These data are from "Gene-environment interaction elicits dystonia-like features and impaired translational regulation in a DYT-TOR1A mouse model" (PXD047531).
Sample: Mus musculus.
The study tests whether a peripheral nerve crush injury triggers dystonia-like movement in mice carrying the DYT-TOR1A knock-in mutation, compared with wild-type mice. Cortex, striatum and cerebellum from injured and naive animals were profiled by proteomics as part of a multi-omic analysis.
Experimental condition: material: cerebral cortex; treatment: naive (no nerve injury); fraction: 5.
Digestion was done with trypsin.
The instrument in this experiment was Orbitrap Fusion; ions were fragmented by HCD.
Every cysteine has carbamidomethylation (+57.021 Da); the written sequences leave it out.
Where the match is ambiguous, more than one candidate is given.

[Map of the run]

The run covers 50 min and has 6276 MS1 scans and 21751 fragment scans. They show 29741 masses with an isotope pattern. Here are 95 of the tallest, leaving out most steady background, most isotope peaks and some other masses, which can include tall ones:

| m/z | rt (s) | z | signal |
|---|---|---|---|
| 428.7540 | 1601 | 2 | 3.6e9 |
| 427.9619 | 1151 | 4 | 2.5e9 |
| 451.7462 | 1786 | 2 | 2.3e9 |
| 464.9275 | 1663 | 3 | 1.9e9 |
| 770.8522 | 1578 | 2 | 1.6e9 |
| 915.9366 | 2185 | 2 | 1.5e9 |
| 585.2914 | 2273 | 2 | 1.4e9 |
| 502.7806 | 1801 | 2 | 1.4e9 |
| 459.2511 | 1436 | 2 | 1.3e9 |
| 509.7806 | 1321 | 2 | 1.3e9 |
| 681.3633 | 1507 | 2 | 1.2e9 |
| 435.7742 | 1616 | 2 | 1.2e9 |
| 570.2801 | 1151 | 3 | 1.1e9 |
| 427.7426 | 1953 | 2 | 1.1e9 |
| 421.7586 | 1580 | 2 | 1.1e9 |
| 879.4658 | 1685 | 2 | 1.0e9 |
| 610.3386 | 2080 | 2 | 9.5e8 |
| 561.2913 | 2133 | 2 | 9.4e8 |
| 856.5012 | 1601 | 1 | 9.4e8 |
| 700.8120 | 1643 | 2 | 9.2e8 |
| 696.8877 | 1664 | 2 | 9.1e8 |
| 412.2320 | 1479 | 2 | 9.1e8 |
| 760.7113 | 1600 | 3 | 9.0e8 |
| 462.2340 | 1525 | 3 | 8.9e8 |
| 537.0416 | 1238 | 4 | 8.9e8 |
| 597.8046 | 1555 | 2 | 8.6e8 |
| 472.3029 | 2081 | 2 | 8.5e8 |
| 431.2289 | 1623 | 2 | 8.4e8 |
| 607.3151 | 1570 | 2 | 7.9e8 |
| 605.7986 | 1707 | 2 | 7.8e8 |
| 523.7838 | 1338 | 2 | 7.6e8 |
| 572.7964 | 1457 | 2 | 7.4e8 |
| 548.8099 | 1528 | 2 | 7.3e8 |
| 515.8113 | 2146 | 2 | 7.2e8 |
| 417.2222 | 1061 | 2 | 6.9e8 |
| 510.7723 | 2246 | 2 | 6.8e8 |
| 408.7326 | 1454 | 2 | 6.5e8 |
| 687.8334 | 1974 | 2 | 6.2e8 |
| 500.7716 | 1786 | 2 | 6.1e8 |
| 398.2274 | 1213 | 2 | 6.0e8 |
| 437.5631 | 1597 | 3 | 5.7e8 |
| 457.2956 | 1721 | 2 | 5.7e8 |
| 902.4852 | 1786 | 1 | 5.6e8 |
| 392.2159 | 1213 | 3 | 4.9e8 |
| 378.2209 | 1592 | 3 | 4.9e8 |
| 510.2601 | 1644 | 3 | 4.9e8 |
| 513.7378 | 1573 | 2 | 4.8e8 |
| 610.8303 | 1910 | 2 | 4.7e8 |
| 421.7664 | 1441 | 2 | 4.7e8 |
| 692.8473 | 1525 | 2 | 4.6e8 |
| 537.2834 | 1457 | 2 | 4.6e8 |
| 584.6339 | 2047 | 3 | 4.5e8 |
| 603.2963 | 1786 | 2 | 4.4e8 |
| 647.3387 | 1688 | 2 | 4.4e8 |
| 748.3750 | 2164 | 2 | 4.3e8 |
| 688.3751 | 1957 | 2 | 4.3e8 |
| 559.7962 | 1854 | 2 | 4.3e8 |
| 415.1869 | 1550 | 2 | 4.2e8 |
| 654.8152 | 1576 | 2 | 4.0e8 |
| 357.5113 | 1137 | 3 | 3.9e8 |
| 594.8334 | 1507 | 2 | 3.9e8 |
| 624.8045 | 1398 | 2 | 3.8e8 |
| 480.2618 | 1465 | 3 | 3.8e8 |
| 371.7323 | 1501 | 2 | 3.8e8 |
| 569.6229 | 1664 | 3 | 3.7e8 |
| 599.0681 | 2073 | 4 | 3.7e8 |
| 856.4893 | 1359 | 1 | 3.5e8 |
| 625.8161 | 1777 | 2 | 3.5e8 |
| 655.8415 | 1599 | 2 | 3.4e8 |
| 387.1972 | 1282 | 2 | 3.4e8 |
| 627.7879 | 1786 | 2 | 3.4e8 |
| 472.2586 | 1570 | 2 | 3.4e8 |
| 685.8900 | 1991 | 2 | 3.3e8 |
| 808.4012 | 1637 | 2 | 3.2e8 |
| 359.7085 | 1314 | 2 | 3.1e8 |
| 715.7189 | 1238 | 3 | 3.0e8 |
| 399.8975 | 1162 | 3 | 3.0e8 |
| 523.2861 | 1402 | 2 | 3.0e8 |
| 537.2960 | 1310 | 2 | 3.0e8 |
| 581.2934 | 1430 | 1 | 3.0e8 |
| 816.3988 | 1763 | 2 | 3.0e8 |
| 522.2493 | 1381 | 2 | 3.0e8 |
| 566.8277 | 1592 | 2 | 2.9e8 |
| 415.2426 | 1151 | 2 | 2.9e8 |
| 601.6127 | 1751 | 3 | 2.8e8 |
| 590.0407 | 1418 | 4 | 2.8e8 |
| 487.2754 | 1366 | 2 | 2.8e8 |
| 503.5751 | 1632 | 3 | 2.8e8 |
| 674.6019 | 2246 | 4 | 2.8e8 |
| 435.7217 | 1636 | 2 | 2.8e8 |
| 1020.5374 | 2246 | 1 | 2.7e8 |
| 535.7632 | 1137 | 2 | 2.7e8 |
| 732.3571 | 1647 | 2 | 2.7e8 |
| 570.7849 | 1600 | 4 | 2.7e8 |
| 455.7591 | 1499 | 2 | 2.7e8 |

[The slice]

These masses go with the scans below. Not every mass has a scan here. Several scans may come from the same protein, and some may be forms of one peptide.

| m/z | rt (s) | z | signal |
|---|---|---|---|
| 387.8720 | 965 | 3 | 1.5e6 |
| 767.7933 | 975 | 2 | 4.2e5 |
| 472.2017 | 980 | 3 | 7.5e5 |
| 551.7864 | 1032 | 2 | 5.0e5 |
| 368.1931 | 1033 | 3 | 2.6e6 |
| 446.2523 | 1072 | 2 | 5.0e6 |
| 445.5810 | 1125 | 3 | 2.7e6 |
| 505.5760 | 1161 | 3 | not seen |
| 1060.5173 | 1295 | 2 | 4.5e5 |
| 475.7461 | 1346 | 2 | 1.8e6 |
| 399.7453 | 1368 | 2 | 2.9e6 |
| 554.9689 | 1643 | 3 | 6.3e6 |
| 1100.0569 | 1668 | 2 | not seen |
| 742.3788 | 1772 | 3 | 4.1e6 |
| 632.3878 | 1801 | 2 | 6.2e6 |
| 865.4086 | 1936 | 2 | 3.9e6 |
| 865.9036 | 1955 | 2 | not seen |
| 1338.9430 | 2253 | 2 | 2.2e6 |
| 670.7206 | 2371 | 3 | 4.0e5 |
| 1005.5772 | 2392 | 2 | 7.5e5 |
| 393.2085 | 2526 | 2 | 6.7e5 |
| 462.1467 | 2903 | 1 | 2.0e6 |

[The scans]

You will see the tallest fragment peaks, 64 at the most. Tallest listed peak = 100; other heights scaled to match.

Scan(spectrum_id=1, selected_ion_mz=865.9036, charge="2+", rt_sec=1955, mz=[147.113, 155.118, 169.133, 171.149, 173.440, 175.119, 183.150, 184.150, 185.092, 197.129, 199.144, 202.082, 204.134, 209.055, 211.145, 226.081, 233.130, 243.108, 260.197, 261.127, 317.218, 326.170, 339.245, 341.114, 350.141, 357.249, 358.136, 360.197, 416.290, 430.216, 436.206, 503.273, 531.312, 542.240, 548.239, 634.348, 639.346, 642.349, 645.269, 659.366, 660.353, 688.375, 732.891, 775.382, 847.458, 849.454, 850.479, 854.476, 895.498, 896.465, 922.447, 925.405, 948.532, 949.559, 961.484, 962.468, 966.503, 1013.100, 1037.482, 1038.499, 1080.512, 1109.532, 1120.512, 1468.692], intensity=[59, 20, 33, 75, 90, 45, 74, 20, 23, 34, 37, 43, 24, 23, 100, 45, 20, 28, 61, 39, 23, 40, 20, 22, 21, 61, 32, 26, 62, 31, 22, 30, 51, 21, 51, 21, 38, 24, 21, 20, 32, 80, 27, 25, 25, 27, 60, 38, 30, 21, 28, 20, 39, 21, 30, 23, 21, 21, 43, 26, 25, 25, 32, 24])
Fragment annotation:
171.149 → a2
416.290 → y4
260.197 → y2
147.113 → y1
531.312 → y5
1037.482 → y9
199.144 → b2
1120.512 → y10-CH4SO
660.353 → y6
922.447 → y8
775.382 → y7
642.349 → y6-H2O
Candidate sequences:
- VVSNFM[Oxidation]DFDEN[Deamidated]GVLK (99%)

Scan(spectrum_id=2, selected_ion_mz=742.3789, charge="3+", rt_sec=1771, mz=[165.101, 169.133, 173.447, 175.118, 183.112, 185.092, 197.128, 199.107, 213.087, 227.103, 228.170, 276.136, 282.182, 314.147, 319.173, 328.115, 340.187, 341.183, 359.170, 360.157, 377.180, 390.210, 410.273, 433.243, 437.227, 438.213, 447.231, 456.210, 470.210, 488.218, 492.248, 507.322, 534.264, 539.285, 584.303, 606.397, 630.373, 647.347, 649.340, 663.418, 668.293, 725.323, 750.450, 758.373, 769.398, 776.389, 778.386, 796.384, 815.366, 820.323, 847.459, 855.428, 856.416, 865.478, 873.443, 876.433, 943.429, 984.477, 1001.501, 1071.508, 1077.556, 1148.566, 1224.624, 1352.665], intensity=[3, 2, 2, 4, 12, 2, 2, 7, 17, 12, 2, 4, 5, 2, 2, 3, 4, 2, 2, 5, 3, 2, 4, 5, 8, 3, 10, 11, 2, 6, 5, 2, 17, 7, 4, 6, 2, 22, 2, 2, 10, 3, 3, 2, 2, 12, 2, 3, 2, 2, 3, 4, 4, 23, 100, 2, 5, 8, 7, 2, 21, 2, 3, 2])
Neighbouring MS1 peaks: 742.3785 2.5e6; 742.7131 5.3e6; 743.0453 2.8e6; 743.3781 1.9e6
Fragment annotation:
873.443 → y9
865.478 → b9
647.347 → y7
1077.556 → b11
534.264 → y6
213.087 → internal DP
183.112 → b2
227.103 → internal PE
776.389 → y8
456.210 → internal PVGSD
447.231 → y5
984.477 → y10-NH3
437.227 → y9^2+
199.107 → internal PE-CO
539.285 → b11^2+
1001.501 → y10
606.397 → b6
282.182 → b3
492.248 → y10-H2O^2+
360.157 → internal PDF
433.243 → b9^2+
856.416 → y9-NH3
175.118 → y1
855.428 → y9-H2O
276.136 → internal FQ
340.187 → internal PEL
410.273 → b4
1224.624 → b12
750.450 → b8
328.115 → internal DPD
847.459 → b9-H2O
165.101 → b2-H2O
341.183 → internal PVGS
1148.566 → y11
663.418 → b7
758.373 → y8-H2O
197.128 → b4-NH3^2+
185.092 → internal DP-CO
390.210 → y4
319.173 → y3
228.170 → internal VK
Candidate sequences:
- [Delta:H(2)C(2)]-VGVKPVGSDPDFQPELSGAGSR (85%)

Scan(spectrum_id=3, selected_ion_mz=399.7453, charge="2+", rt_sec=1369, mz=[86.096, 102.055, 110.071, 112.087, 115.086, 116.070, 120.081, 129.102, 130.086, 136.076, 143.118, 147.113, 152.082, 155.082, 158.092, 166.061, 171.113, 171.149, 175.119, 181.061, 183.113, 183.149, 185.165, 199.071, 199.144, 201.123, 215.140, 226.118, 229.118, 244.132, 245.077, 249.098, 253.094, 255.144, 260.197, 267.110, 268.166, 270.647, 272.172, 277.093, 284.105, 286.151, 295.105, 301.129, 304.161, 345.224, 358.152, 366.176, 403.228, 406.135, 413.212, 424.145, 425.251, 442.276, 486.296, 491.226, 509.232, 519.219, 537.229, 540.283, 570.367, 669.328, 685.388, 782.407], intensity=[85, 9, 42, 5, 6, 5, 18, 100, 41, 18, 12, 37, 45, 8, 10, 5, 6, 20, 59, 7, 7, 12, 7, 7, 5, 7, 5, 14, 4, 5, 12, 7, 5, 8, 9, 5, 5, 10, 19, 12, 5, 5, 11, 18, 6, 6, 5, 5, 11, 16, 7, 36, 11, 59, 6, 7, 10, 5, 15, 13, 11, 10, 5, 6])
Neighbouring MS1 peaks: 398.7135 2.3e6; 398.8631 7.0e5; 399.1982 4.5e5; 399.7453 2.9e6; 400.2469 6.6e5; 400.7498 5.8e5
Fragment annotation:
86.096 → immonium L/I
175.119 → y1
442.276 → y4
540.283 → y5-NH3
425.251 → y4-NH3
158.092 → y1-NH3
270.647 → y5-NH3^2+
345.224 → y3
112.087 → immonium R-NH3
268.166 → internal PGL
Candidate sequences:
- KLDPGLR (45%)

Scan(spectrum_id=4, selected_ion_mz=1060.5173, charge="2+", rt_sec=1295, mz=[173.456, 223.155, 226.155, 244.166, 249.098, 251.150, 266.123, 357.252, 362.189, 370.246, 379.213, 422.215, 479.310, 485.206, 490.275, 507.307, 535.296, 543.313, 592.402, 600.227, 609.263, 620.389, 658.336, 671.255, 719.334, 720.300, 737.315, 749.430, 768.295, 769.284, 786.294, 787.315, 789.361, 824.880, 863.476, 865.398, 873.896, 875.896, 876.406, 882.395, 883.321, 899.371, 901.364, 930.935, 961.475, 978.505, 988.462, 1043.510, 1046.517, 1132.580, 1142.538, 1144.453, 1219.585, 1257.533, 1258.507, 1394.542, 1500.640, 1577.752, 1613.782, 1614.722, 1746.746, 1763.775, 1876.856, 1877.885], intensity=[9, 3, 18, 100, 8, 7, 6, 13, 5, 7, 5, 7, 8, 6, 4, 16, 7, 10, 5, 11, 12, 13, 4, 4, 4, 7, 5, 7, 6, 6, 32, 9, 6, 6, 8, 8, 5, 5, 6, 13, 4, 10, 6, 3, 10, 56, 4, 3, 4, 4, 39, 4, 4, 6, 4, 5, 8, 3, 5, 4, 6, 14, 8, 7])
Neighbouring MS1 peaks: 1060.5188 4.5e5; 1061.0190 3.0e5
Fragment annotation:
244.166 → y2
978.505 → b8
1142.538 → y11
226.155 → y2-H2O
507.307 → b4
1763.775 → b16
620.389 → b5
882.395 → b16^2+
357.252 → y3
600.227 → internal PGSNED
543.313 → y5
961.475 → b8-NH3
1876.856 → b17
479.310 → a4
863.476 → b7
1500.640 → y14
749.430 → b6
370.246 → b3
251.150 → internal HL
1746.746 → b16-NH3
824.880 → b15^2+
266.123 → internal QH
789.361 → b14^2+
873.896 → b16-NH3^2+
875.896 → y16^2+
1219.585 → b11
658.336 → y6
1132.580 → b10
988.462 → y9
490.275 → b4-NH3
223.155 → internal HL-CO
930.935 → y17-H2O^2+
Candidate sequences:
- IKQHLENDPGSNEDADIPK (99%)

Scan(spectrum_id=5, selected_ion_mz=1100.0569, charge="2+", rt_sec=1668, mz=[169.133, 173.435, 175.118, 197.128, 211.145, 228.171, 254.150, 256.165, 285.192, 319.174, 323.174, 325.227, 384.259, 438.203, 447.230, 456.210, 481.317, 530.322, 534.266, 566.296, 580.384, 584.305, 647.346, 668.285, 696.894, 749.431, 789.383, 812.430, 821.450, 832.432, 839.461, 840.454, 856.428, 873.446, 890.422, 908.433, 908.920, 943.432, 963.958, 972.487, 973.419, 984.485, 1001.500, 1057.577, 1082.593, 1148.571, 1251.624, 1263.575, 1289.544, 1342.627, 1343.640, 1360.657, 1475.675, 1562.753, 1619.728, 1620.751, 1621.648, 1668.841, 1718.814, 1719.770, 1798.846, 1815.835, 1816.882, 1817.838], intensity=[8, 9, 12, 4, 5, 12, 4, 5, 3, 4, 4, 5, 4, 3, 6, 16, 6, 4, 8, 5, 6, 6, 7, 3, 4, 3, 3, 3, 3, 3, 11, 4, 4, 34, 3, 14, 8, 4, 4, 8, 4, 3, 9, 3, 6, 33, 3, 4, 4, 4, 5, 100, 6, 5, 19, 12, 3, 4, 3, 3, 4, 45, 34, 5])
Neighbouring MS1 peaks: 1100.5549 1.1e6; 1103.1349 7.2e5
Relative to scan 2, the neutral mass is about 26.02 Da lighter. The peaks in common include that scan's y1, y3, y5, y6, y7, y9, y10 and y11. Moved by the same mass: scan 2's b3 to 256.165, b4 to 384.259, b6 to 580.384, b9 to 839.461.
Fragment annotation:
1360.657 → y13
1815.835 → y18
873.446 → y9
1148.571 → y11
1619.728 → y16
456.210 → internal PVGSD
908.433 → y18^2+
228.171 → a3
175.118 → y1
839.461 → b9
1001.500 → y10
169.133 → internal PV-CO
534.266 → y6
972.487 → y19^2+
647.346 → y7
1475.675 → y14
580.384 → b6
481.317 → b5
447.230 → y5
256.165 → b3
1343.640 → y13-NH3
1342.627 → y13-H2O
197.128 → internal PV
384.259 → b4
1263.575 → y12
856.428 → y9-NH3
254.150 → internal PVG
1798.846 → y18-NH3
319.174 → y3
963.958 → y19-NH3^2+
1718.814 → y17
285.192 → internal GVK
821.450 → b9-H2O
984.485 → y10-NH3
Candidate sequences:
- VGVKPVGSDPDFQPELSGAGSR (99%)

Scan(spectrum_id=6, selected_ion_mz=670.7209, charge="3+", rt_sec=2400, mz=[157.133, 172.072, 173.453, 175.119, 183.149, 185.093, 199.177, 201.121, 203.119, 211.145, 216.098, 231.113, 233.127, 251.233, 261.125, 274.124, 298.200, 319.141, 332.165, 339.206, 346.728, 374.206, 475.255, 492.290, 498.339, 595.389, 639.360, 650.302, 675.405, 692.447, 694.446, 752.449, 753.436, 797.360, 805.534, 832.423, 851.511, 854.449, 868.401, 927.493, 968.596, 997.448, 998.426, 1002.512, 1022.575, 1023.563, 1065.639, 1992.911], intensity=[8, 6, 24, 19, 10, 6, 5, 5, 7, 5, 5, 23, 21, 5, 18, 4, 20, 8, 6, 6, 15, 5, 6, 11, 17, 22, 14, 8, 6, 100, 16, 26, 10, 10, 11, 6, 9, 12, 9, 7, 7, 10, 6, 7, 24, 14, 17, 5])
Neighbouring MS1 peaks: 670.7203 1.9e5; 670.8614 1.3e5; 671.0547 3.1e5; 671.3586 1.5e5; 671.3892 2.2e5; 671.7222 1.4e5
Fragment annotation:
692.447 → y6
595.389 → y5
298.200 → y5^2+
175.119 → y1
1065.639 → y9
498.339 → y4
346.728 → y6^2+
805.534 → y7
157.133 → a2
968.596 → y8
927.493 → b9-H2O
332.165 → internal AM[Oxidation]L
475.255 → internal M[Oxidation]LLT
374.206 → internal PYL
Candidate sequences:
- ALSQAM[Oxidation]LLTPYLPPPLLR (90%)

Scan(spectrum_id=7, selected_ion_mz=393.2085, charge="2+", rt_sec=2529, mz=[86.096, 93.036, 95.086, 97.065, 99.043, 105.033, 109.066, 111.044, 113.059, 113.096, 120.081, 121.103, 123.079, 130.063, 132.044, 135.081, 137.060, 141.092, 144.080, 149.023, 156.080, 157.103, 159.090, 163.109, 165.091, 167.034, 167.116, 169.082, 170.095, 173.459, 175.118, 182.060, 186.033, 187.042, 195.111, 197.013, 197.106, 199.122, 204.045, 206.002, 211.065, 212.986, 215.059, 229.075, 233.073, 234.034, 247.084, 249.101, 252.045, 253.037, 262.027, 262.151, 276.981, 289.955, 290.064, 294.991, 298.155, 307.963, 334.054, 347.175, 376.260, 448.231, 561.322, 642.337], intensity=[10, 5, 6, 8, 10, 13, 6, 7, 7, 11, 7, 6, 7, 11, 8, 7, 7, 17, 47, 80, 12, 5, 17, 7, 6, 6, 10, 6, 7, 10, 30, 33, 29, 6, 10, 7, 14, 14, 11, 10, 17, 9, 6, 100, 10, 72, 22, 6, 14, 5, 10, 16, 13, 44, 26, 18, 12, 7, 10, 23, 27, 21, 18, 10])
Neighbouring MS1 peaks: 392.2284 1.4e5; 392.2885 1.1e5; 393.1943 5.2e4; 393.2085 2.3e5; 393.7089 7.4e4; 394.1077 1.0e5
Fragment annotation: no ion series assigned
Candidate sequences: not identified

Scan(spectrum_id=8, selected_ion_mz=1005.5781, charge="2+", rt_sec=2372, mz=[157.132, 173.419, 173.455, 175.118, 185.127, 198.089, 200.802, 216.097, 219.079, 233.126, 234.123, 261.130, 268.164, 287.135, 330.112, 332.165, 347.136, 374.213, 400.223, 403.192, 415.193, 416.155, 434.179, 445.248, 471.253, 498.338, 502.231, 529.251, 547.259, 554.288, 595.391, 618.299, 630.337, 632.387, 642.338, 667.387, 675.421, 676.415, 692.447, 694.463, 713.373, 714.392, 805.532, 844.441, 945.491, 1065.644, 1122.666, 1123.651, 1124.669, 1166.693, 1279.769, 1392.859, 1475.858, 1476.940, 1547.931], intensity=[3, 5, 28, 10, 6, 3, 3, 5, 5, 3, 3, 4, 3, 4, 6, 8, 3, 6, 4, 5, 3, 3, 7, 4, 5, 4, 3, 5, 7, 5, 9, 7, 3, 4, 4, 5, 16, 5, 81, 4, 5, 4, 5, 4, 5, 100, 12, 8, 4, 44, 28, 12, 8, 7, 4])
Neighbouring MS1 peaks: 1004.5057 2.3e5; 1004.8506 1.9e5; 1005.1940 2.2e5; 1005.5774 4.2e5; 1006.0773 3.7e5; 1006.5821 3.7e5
The same neutral mass as scan 6, at another charge and at about the same time. Shared peaks include scan 6's y1, y4, y5, y6, y7 and y9.
Fragment annotation:
1065.644 → y9
692.447 → y6
1166.693 → y10
1279.769 → y11
675.421 → y6-NH3
1392.859 → y12
175.118 → y1
595.391 → y5
332.165 → internal AM[Oxidation]L
618.299 → b6
374.213 → internal M[Oxidation]LL
185.127 → b2
219.079 → internal AM[Oxidation]
471.253 → b5
713.373 → b7-H2O
805.532 → y7
554.288 → b6-CH4SO
216.097 → internal SQ
945.491 → b9
287.135 → internal SQA
400.223 → b4
445.248 → internal AM[Oxidation]LL
498.338 → y4
157.132 → a2
347.136 → internal QAM[Oxidation]
Candidate sequences:
- ALSQAM[Oxidation]LLTPYLPPPLLR (99%)

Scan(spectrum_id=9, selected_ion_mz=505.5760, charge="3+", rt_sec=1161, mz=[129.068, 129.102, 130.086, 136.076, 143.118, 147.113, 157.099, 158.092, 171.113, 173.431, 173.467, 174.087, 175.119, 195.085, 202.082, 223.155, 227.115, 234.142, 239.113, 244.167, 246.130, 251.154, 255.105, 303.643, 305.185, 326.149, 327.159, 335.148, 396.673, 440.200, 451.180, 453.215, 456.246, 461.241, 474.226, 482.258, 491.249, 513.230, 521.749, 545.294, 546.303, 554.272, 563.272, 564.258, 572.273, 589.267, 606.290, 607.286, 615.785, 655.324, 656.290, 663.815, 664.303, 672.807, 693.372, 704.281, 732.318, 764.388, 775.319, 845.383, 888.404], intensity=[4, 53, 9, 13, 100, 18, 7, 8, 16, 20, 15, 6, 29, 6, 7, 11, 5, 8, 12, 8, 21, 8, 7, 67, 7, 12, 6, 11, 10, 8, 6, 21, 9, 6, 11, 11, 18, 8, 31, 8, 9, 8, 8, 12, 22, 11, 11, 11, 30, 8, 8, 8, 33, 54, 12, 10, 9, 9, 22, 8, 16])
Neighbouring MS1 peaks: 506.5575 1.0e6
Fragment annotation:
143.118 → a2
303.643 → y4^2+
672.807 → y11^2+
664.303 → y11-NH3^2+
521.749 → y8^2+
615.785 → y10^2+
175.119 → y1
572.273 → y9^2+
775.319 → y6-NH3
453.215 → y7^2+
246.130 → y3^2+
491.249 → y3
171.113 → b2
888.404 → y7-NH3
239.113 → internal TH
335.148 → y2
474.226 → y3-NH3
396.673 → y6^2+
704.281 → y5-NH3
513.230 → y8-NH3^2+
158.092 → y1-NH3
563.272 → y9-H2O^2+
202.082 → internal NS
174.087 → internal NS-CO
Candidate sequences:
- GLNSTHIADDRCR (99%)

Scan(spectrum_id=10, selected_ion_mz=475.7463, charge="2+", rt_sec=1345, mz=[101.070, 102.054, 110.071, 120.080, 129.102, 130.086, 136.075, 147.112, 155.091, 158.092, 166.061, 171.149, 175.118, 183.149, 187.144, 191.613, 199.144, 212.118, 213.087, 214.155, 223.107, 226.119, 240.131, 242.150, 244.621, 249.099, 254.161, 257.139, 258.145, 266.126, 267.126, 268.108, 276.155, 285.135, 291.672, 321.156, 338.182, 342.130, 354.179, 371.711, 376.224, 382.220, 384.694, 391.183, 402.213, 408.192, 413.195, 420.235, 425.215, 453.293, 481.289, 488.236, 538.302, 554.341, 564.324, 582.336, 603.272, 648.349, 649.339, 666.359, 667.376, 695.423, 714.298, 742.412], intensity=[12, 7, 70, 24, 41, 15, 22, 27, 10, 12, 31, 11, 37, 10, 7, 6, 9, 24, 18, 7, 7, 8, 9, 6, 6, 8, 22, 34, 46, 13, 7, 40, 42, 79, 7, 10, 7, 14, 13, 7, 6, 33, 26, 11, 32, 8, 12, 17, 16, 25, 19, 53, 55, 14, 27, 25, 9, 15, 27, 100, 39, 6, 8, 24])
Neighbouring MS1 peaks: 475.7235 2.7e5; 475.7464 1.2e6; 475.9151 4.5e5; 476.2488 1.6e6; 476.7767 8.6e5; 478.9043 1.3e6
Fragment annotation:
666.359 → y5
285.135 → b2
110.071 → immonium H
538.302 → y4
175.118 → y1
257.139 → a2
402.213 → y6^2+
649.339 → y5-NH3
120.080 → immonium F
136.075 → immonium Y
425.215 → y3
648.349 → y5-H2O
266.126 → internal HQ
413.195 → b3
101.070 → immonium Q
158.092 → y1-NH3
321.156 → y2-NH3
408.192 → y3-NH3
267.126 → b2-H2O
214.155 → internal QL-CO
338.182 → y2
242.150 → internal QL
Candidate sequences:
- FHQLSYR (99%)
Probable second peptide in the scan: RPQVTLQDPDEK, charge 3, m/z 475.92; its peaks: y1 147.112, b2 254.161, y2 276.155, b3 382.220, y3 391.183, b4 481.289, y4 488.236, b5 582.336, b6 695.423

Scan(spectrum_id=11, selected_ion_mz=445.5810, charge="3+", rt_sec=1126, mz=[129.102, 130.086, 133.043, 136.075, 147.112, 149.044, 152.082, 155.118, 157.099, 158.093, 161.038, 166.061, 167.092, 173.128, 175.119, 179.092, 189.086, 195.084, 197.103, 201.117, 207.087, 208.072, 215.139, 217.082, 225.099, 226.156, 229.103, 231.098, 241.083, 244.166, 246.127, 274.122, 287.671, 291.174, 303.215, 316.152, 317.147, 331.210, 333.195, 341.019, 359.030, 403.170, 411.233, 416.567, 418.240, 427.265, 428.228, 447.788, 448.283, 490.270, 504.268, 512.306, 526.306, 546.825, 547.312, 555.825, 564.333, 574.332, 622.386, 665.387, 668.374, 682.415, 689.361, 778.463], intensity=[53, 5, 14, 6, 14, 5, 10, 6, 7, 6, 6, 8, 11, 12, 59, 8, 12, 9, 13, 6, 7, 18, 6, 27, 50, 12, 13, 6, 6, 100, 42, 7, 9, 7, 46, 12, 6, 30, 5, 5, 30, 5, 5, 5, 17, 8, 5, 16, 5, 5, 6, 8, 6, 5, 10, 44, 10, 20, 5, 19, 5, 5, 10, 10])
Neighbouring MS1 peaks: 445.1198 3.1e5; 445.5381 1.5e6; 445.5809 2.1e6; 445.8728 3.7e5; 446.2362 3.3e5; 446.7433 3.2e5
Fragment annotation:
175.119 → y1
225.099 → b2
555.825 → y9^2+
665.387 → y5-NH3
447.788 → y7^2+
197.103 → a2
316.152 → internal SEV
547.312 → y9-NH3^2+
564.333 → y4-NH3
778.463 → y6-NH3
512.306 → y8^2+
207.087 → b2-H2O
158.093 → y1-NH3
546.825 → y9-H2O^2+
682.415 → y5
333.195 → y5-NH3^2+
Candidate sequences:
- SHSEVITHLRR (99%)

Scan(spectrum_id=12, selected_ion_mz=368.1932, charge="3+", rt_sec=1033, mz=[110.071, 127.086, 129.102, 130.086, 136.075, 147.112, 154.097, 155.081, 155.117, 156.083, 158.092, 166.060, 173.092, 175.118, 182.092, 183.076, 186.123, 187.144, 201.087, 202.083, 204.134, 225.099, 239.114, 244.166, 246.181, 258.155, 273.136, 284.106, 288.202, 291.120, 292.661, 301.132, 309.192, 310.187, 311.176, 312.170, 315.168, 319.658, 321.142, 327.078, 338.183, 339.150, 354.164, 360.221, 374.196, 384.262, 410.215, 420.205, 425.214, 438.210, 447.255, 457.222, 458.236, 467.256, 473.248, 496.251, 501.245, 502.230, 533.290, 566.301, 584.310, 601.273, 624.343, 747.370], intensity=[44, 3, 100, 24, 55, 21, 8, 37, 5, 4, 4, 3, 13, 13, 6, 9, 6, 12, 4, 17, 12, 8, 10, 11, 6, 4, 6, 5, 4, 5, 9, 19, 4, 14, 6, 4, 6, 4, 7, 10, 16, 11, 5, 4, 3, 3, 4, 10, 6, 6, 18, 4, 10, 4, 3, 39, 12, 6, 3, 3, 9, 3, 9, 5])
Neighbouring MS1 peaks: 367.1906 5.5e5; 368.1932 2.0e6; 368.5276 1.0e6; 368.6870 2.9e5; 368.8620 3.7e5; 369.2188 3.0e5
Fragment annotation:
129.102 → y1-H2O
136.075 → immonium Y
110.071 → immonium H
130.086 → y1-NH3
147.112 → y1
447.255 → y4
338.183 → b4-H2O
501.245 → b5-H2O
239.114 → b3-H2O
292.661 → y5^2+
584.310 → y5
183.076 → b2-NH3
246.181 → y2
182.092 → b2-H2O
438.210 → internal HSNV
502.230 → b5-NH3
747.370 → y6
360.221 → y3
319.658 → b6-H2O^2+
457.222 → internal GVYH
566.301 → y5-H2O
374.196 → y6^2+
Candidate sequences:
- QAGVYHSNVK (99%)

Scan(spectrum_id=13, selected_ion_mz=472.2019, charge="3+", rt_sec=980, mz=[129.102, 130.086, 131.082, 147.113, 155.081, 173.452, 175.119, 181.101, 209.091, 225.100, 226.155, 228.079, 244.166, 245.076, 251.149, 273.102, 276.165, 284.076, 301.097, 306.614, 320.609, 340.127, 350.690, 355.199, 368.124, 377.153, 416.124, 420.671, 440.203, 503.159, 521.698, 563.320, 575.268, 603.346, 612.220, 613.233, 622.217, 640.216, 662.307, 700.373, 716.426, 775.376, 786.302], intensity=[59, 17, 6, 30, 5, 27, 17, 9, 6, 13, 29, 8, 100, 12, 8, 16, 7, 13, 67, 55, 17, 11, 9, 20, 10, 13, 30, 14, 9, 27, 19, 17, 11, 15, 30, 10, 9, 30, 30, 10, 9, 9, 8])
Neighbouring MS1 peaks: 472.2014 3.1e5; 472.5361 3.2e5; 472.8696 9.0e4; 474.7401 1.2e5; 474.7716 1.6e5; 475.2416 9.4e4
Fragment annotation:
244.166 → y2
301.097 → b2
129.102 → y1-H2O
416.124 → b3
662.307 → y6
147.113 → y1
612.220 → a5
640.216 → b5
226.155 → y2-H2O
503.159 → b4
355.199 → y3-H2O
521.698 → b9^2+
320.609 → b5^2+
130.086 → y1-NH3
273.102 → a2
420.671 → b7^2+
225.100 → internal SH
377.153 → b6^2+
245.076 → internal DE
575.268 → y5
340.127 → internal HDS
775.376 → y7
251.149 → internal HL
Candidate sequences:
- M[Dioxidation]HDSHLSSDEPK (85%)

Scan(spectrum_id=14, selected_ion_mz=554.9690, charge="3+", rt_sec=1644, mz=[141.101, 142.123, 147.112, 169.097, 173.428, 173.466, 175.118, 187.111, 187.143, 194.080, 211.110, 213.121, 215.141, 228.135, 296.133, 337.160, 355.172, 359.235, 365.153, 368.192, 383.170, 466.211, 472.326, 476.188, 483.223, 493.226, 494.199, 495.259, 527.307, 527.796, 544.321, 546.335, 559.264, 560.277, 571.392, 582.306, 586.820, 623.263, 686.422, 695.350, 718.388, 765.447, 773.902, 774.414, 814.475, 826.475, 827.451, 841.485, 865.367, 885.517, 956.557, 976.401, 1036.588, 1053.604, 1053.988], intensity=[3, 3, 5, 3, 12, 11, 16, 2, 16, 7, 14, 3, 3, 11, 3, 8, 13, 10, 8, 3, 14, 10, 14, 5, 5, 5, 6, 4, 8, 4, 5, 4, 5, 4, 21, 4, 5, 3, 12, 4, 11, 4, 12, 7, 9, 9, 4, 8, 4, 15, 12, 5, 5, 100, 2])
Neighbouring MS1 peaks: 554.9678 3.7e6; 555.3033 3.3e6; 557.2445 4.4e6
Fragment annotation:
1053.604 → y10
571.392 → y5
175.118 → y1
885.517 → y8
211.110 → b2-NH3
383.170 → internal SGTH
472.326 → y4
773.902 → y15-NH3^2+
956.557 → y9
686.422 → y6
228.135 → b2
718.388 → y14^2+
814.475 → y7
527.307 → y10^2+
1036.588 → y10-NH3
483.223 → internal PAAQD
169.097 → internal PA
368.192 → internal PAAQ
141.101 → internal PA-CO
Candidate sequences:
- VQSGTHPAAQDVLALR (99%)

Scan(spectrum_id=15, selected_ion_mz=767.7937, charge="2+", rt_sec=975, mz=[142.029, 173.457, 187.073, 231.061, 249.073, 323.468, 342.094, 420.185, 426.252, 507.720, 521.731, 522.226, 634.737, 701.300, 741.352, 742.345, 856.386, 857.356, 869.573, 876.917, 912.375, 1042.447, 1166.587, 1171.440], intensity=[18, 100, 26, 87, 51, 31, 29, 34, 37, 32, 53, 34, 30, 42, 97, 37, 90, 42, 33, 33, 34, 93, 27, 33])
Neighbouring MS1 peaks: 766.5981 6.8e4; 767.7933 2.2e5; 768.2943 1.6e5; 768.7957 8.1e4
Fragment annotation:
741.352 → b6
1042.447 → b9
856.386 → b7
231.061 → y2-H2O
521.731 → b9^2+
249.073 → y2
426.252 → b3
420.185 → b7-NH3^2+
187.073 → internal DA
Candidate sequences:
- [Delta:H(2)C(2)]-KRDAEDDGEEDDD (35%)

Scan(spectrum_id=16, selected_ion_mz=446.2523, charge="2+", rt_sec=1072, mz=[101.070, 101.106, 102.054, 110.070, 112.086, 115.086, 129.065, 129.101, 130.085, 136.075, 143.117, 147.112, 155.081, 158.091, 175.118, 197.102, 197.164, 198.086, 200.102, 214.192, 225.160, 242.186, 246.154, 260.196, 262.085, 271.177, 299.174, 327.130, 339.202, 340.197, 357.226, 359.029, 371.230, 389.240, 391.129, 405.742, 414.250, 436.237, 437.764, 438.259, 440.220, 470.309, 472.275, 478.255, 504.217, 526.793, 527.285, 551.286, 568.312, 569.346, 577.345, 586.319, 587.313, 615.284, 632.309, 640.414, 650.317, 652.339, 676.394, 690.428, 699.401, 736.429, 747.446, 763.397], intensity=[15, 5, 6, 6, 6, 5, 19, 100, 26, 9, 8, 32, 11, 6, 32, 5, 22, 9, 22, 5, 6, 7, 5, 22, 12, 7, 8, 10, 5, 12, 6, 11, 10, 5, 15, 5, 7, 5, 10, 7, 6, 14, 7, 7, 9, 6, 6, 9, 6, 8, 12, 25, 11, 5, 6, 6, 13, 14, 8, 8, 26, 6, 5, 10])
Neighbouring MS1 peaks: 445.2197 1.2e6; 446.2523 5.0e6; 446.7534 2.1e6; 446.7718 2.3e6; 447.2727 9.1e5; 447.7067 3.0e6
Fragment annotation:
129.101 → y1-H2O
147.112 → y1
130.085 → y1-NH3
699.401 → y6-CH4SO
586.319 → y5-CH4SO
260.196 → y2
391.129 → internal NM[Oxidation]E
650.317 → y5
371.230 → y3-H2O
763.397 → y6
472.275 → y4-CH4SO
414.250 → p-CH4SO^2+
242.186 → b2
102.054 → immonium E
632.309 → b5
225.160 → b2-NH3
568.312 → b5-CH4SO
339.202 → b3-NH3
101.106 → a1
389.240 → y3
615.284 → b5-NH3
214.192 → a2
Candidate sequences:
- KINM[Oxidation]ELK (99%)

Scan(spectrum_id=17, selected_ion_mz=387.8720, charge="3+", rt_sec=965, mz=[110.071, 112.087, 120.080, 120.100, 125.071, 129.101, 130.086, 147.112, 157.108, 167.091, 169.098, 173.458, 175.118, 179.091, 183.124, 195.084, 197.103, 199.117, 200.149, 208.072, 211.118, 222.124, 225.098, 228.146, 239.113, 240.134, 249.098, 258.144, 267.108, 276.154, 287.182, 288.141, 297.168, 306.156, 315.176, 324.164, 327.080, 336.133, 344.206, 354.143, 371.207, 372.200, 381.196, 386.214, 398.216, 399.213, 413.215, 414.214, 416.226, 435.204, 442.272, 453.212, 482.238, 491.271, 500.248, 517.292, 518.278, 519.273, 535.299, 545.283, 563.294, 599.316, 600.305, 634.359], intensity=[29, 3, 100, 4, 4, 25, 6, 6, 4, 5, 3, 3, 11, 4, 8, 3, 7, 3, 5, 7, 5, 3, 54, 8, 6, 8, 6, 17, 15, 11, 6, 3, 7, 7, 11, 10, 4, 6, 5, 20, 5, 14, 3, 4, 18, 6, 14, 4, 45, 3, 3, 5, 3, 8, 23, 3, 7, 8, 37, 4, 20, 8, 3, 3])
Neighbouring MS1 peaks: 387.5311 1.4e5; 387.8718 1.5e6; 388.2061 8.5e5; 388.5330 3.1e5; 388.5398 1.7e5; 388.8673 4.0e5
Fragment annotation:
120.080 → immonium F
225.098 → internal SH
416.226 → b4
535.299 → a5
110.071 → immonium H
129.101 → y1-H2O
500.248 → y4
563.294 → b5
354.143 → internal SHE
398.216 → b4-H2O
258.144 → y2-H2O
267.108 → internal HE
413.215 → y3
315.176 → b3
276.154 → y2
324.164 → internal VSH
599.316 → y5
228.146 → b2
297.168 → b3-H2O
197.103 → internal SH-CO
306.156 → internal VSH-H2O
336.133 → internal SHE-H2O
287.182 → a3
130.086 → y1-NH3
147.112 → y1
239.113 → internal HE-CO
249.098 → internal HE-H2O
200.149 → a2
211.118 → b2-NH3
453.212 → internal VSHE
545.283 → b5-H2O
482.238 → y4-H2O
112.087 → immonium R-NH3
Candidate sequences:
- RASTFVSHEK (99%)

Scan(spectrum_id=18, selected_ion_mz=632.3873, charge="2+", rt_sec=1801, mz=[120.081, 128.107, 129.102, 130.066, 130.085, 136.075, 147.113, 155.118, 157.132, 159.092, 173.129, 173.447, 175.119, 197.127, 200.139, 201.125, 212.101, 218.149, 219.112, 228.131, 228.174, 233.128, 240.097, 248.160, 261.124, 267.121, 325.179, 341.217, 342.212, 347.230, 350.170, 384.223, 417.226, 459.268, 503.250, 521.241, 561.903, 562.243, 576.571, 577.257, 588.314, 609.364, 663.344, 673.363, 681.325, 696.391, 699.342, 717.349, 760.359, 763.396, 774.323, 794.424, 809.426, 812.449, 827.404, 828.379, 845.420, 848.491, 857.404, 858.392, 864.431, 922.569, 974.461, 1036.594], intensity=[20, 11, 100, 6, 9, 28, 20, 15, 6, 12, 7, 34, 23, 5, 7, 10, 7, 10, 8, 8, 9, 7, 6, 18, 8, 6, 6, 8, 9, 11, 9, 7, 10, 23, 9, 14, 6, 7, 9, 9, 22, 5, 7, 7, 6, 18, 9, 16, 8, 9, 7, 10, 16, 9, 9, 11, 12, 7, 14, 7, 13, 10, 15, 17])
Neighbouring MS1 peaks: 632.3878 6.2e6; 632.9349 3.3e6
Fragment annotation:
129.102 → y1-H2O
136.075 → immonium Y
459.268 → b8^2+
147.113 → y1
248.160 → y2
696.391 → y6
1036.594 → y9
347.230 → y3
922.569 → y8
228.174 → b2
342.212 → b3
130.085 → y1-NH3
350.170 → internal SYV
341.217 → internal NLI
609.364 → y5
Candidate sequences:
- VKNLISYVVTK (99%)

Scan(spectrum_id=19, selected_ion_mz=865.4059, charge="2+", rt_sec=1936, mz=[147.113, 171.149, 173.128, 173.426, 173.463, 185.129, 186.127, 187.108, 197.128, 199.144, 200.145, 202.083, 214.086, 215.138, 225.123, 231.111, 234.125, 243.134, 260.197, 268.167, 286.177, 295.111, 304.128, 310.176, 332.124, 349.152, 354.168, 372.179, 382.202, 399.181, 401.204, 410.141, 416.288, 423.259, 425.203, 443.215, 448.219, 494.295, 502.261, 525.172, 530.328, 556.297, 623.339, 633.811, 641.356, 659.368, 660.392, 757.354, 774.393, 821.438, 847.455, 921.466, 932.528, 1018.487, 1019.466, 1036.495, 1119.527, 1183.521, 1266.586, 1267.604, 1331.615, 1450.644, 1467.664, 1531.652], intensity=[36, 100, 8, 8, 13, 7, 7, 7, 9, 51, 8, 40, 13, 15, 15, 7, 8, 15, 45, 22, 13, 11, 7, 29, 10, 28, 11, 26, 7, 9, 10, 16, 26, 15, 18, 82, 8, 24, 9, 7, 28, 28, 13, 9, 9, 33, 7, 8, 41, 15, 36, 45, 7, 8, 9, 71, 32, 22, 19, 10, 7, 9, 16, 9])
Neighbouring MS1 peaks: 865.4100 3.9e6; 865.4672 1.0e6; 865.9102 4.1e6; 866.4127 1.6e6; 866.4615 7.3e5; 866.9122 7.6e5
Relative to scan 1, the neutral mass is about 1.00 Da lighter. Recurring here: that scan's b2, y1, y2 and y4. Moved by the same mass: that scan's y5 to 530.328, y6 to 659.368, y7 to 774.393, y8 to 921.466, y9 to 1036.495.
Fragment annotation:
171.149 → a2
1036.495 → y9
199.144 → b2
921.466 → y8
260.197 → y2
774.393 → y7
202.083 → internal SN
147.113 → y1
659.368 → y6
1119.527 → y10-CH4SO
530.328 → y5
349.152 → internal SNF
416.288 → y4
1183.521 → y10
268.167 → b3-H2O
1467.664 → y13-CH4SO
286.177 → b3
295.111 → internal FM[Oxidation]
1019.466 → y9-NH3
1531.652 → y13
641.356 → y6-H2O
200.145 → b2 isotope
1018.487 → y9-H2O
448.219 → internal VSNF
187.108 → internal VS
382.202 → b4-H2O
Candidate sequences:
- VVSNFM[Oxidation]DFDENGVLK (99%)

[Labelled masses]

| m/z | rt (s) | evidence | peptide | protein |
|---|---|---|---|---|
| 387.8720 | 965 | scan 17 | RASTFVSHEK | Letmd1 |
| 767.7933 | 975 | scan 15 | [Delta:H(2)C(2)]-KRDAEDDGEEDDD (only a guess) | Anp32e, if the peptide is right |
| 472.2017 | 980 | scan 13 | M[Dioxidation]HDSHLSSDEPK | Slc1a2 |
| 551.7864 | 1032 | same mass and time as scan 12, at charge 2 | QAGVYHSNVK | Nt5c3a |
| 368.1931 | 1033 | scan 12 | QAGVYHSNVK | Nt5c3a |
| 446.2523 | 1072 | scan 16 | KINM[Oxidation]ELK | Anp32e (or a close relative) |
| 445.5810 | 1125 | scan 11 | SHSEVITHLRR | Letmd1 |
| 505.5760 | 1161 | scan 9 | GLNSTHIADDRCR | Letmd1 |
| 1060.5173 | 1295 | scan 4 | IKQHLENDPGSNEDADIPK | Txnl1 |
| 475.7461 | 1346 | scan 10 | FHQLSYR | Letmd1 |
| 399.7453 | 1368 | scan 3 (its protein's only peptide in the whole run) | KLDPGLR (only a guess) | Spout1, if the peptide is right (rests on one peptide) |
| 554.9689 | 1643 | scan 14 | VQSGTHPAAQDVLALR | Letmd1 |
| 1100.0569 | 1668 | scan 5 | VGVKPVGSDPDFQPELSGAGSR | Txnl1 |
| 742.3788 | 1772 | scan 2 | [Delta:H(2)C(2)]-VGVKPVGSDPDFQPELSGAGSR | Txnl1 |
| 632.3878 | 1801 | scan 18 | VKNLISYVVTK | Letmd1 |
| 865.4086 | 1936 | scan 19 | VVSNFM[Oxidation]DFDENGVLK | Nt5c3a |
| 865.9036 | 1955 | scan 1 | VVSNFM[Oxidation]DFDEN[Deamidated]GVLK | Nt5c3a |
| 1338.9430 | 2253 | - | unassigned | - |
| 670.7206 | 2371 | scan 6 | ALSQAM[Oxidation]LLTPYLPPPLLR | Letmd1 |
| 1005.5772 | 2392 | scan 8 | ALSQAM[Oxidation]LLTPYLPPPLLR | Letmd1 |
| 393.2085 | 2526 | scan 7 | unassigned | - |
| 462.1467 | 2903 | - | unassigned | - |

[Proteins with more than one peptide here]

- Scans 1, 12 and 19: 2 peptides of Cytosolic 5'-nucleotidase 3A (Nt5c3a, Q9D020). These scans cover residues 211-235 of its 331 residues.
- Scans 2, 4 and 5: 2 peptides of Thioredoxin-like protein 1 (Txnl1, Q8CDN6). These scans cover residues 2-23 and 103-121 of its 289 residues.
- Scans 6, 8, 9, 10, 11, 14, 17 and 18: 7 peptides of LETM1 domain-containing protein 1 (Letmd1, Q924L1). These scans cover residues 53-63, 117-123, 190-209, 221-236, 256-273 and 311-323 of its 360 residues.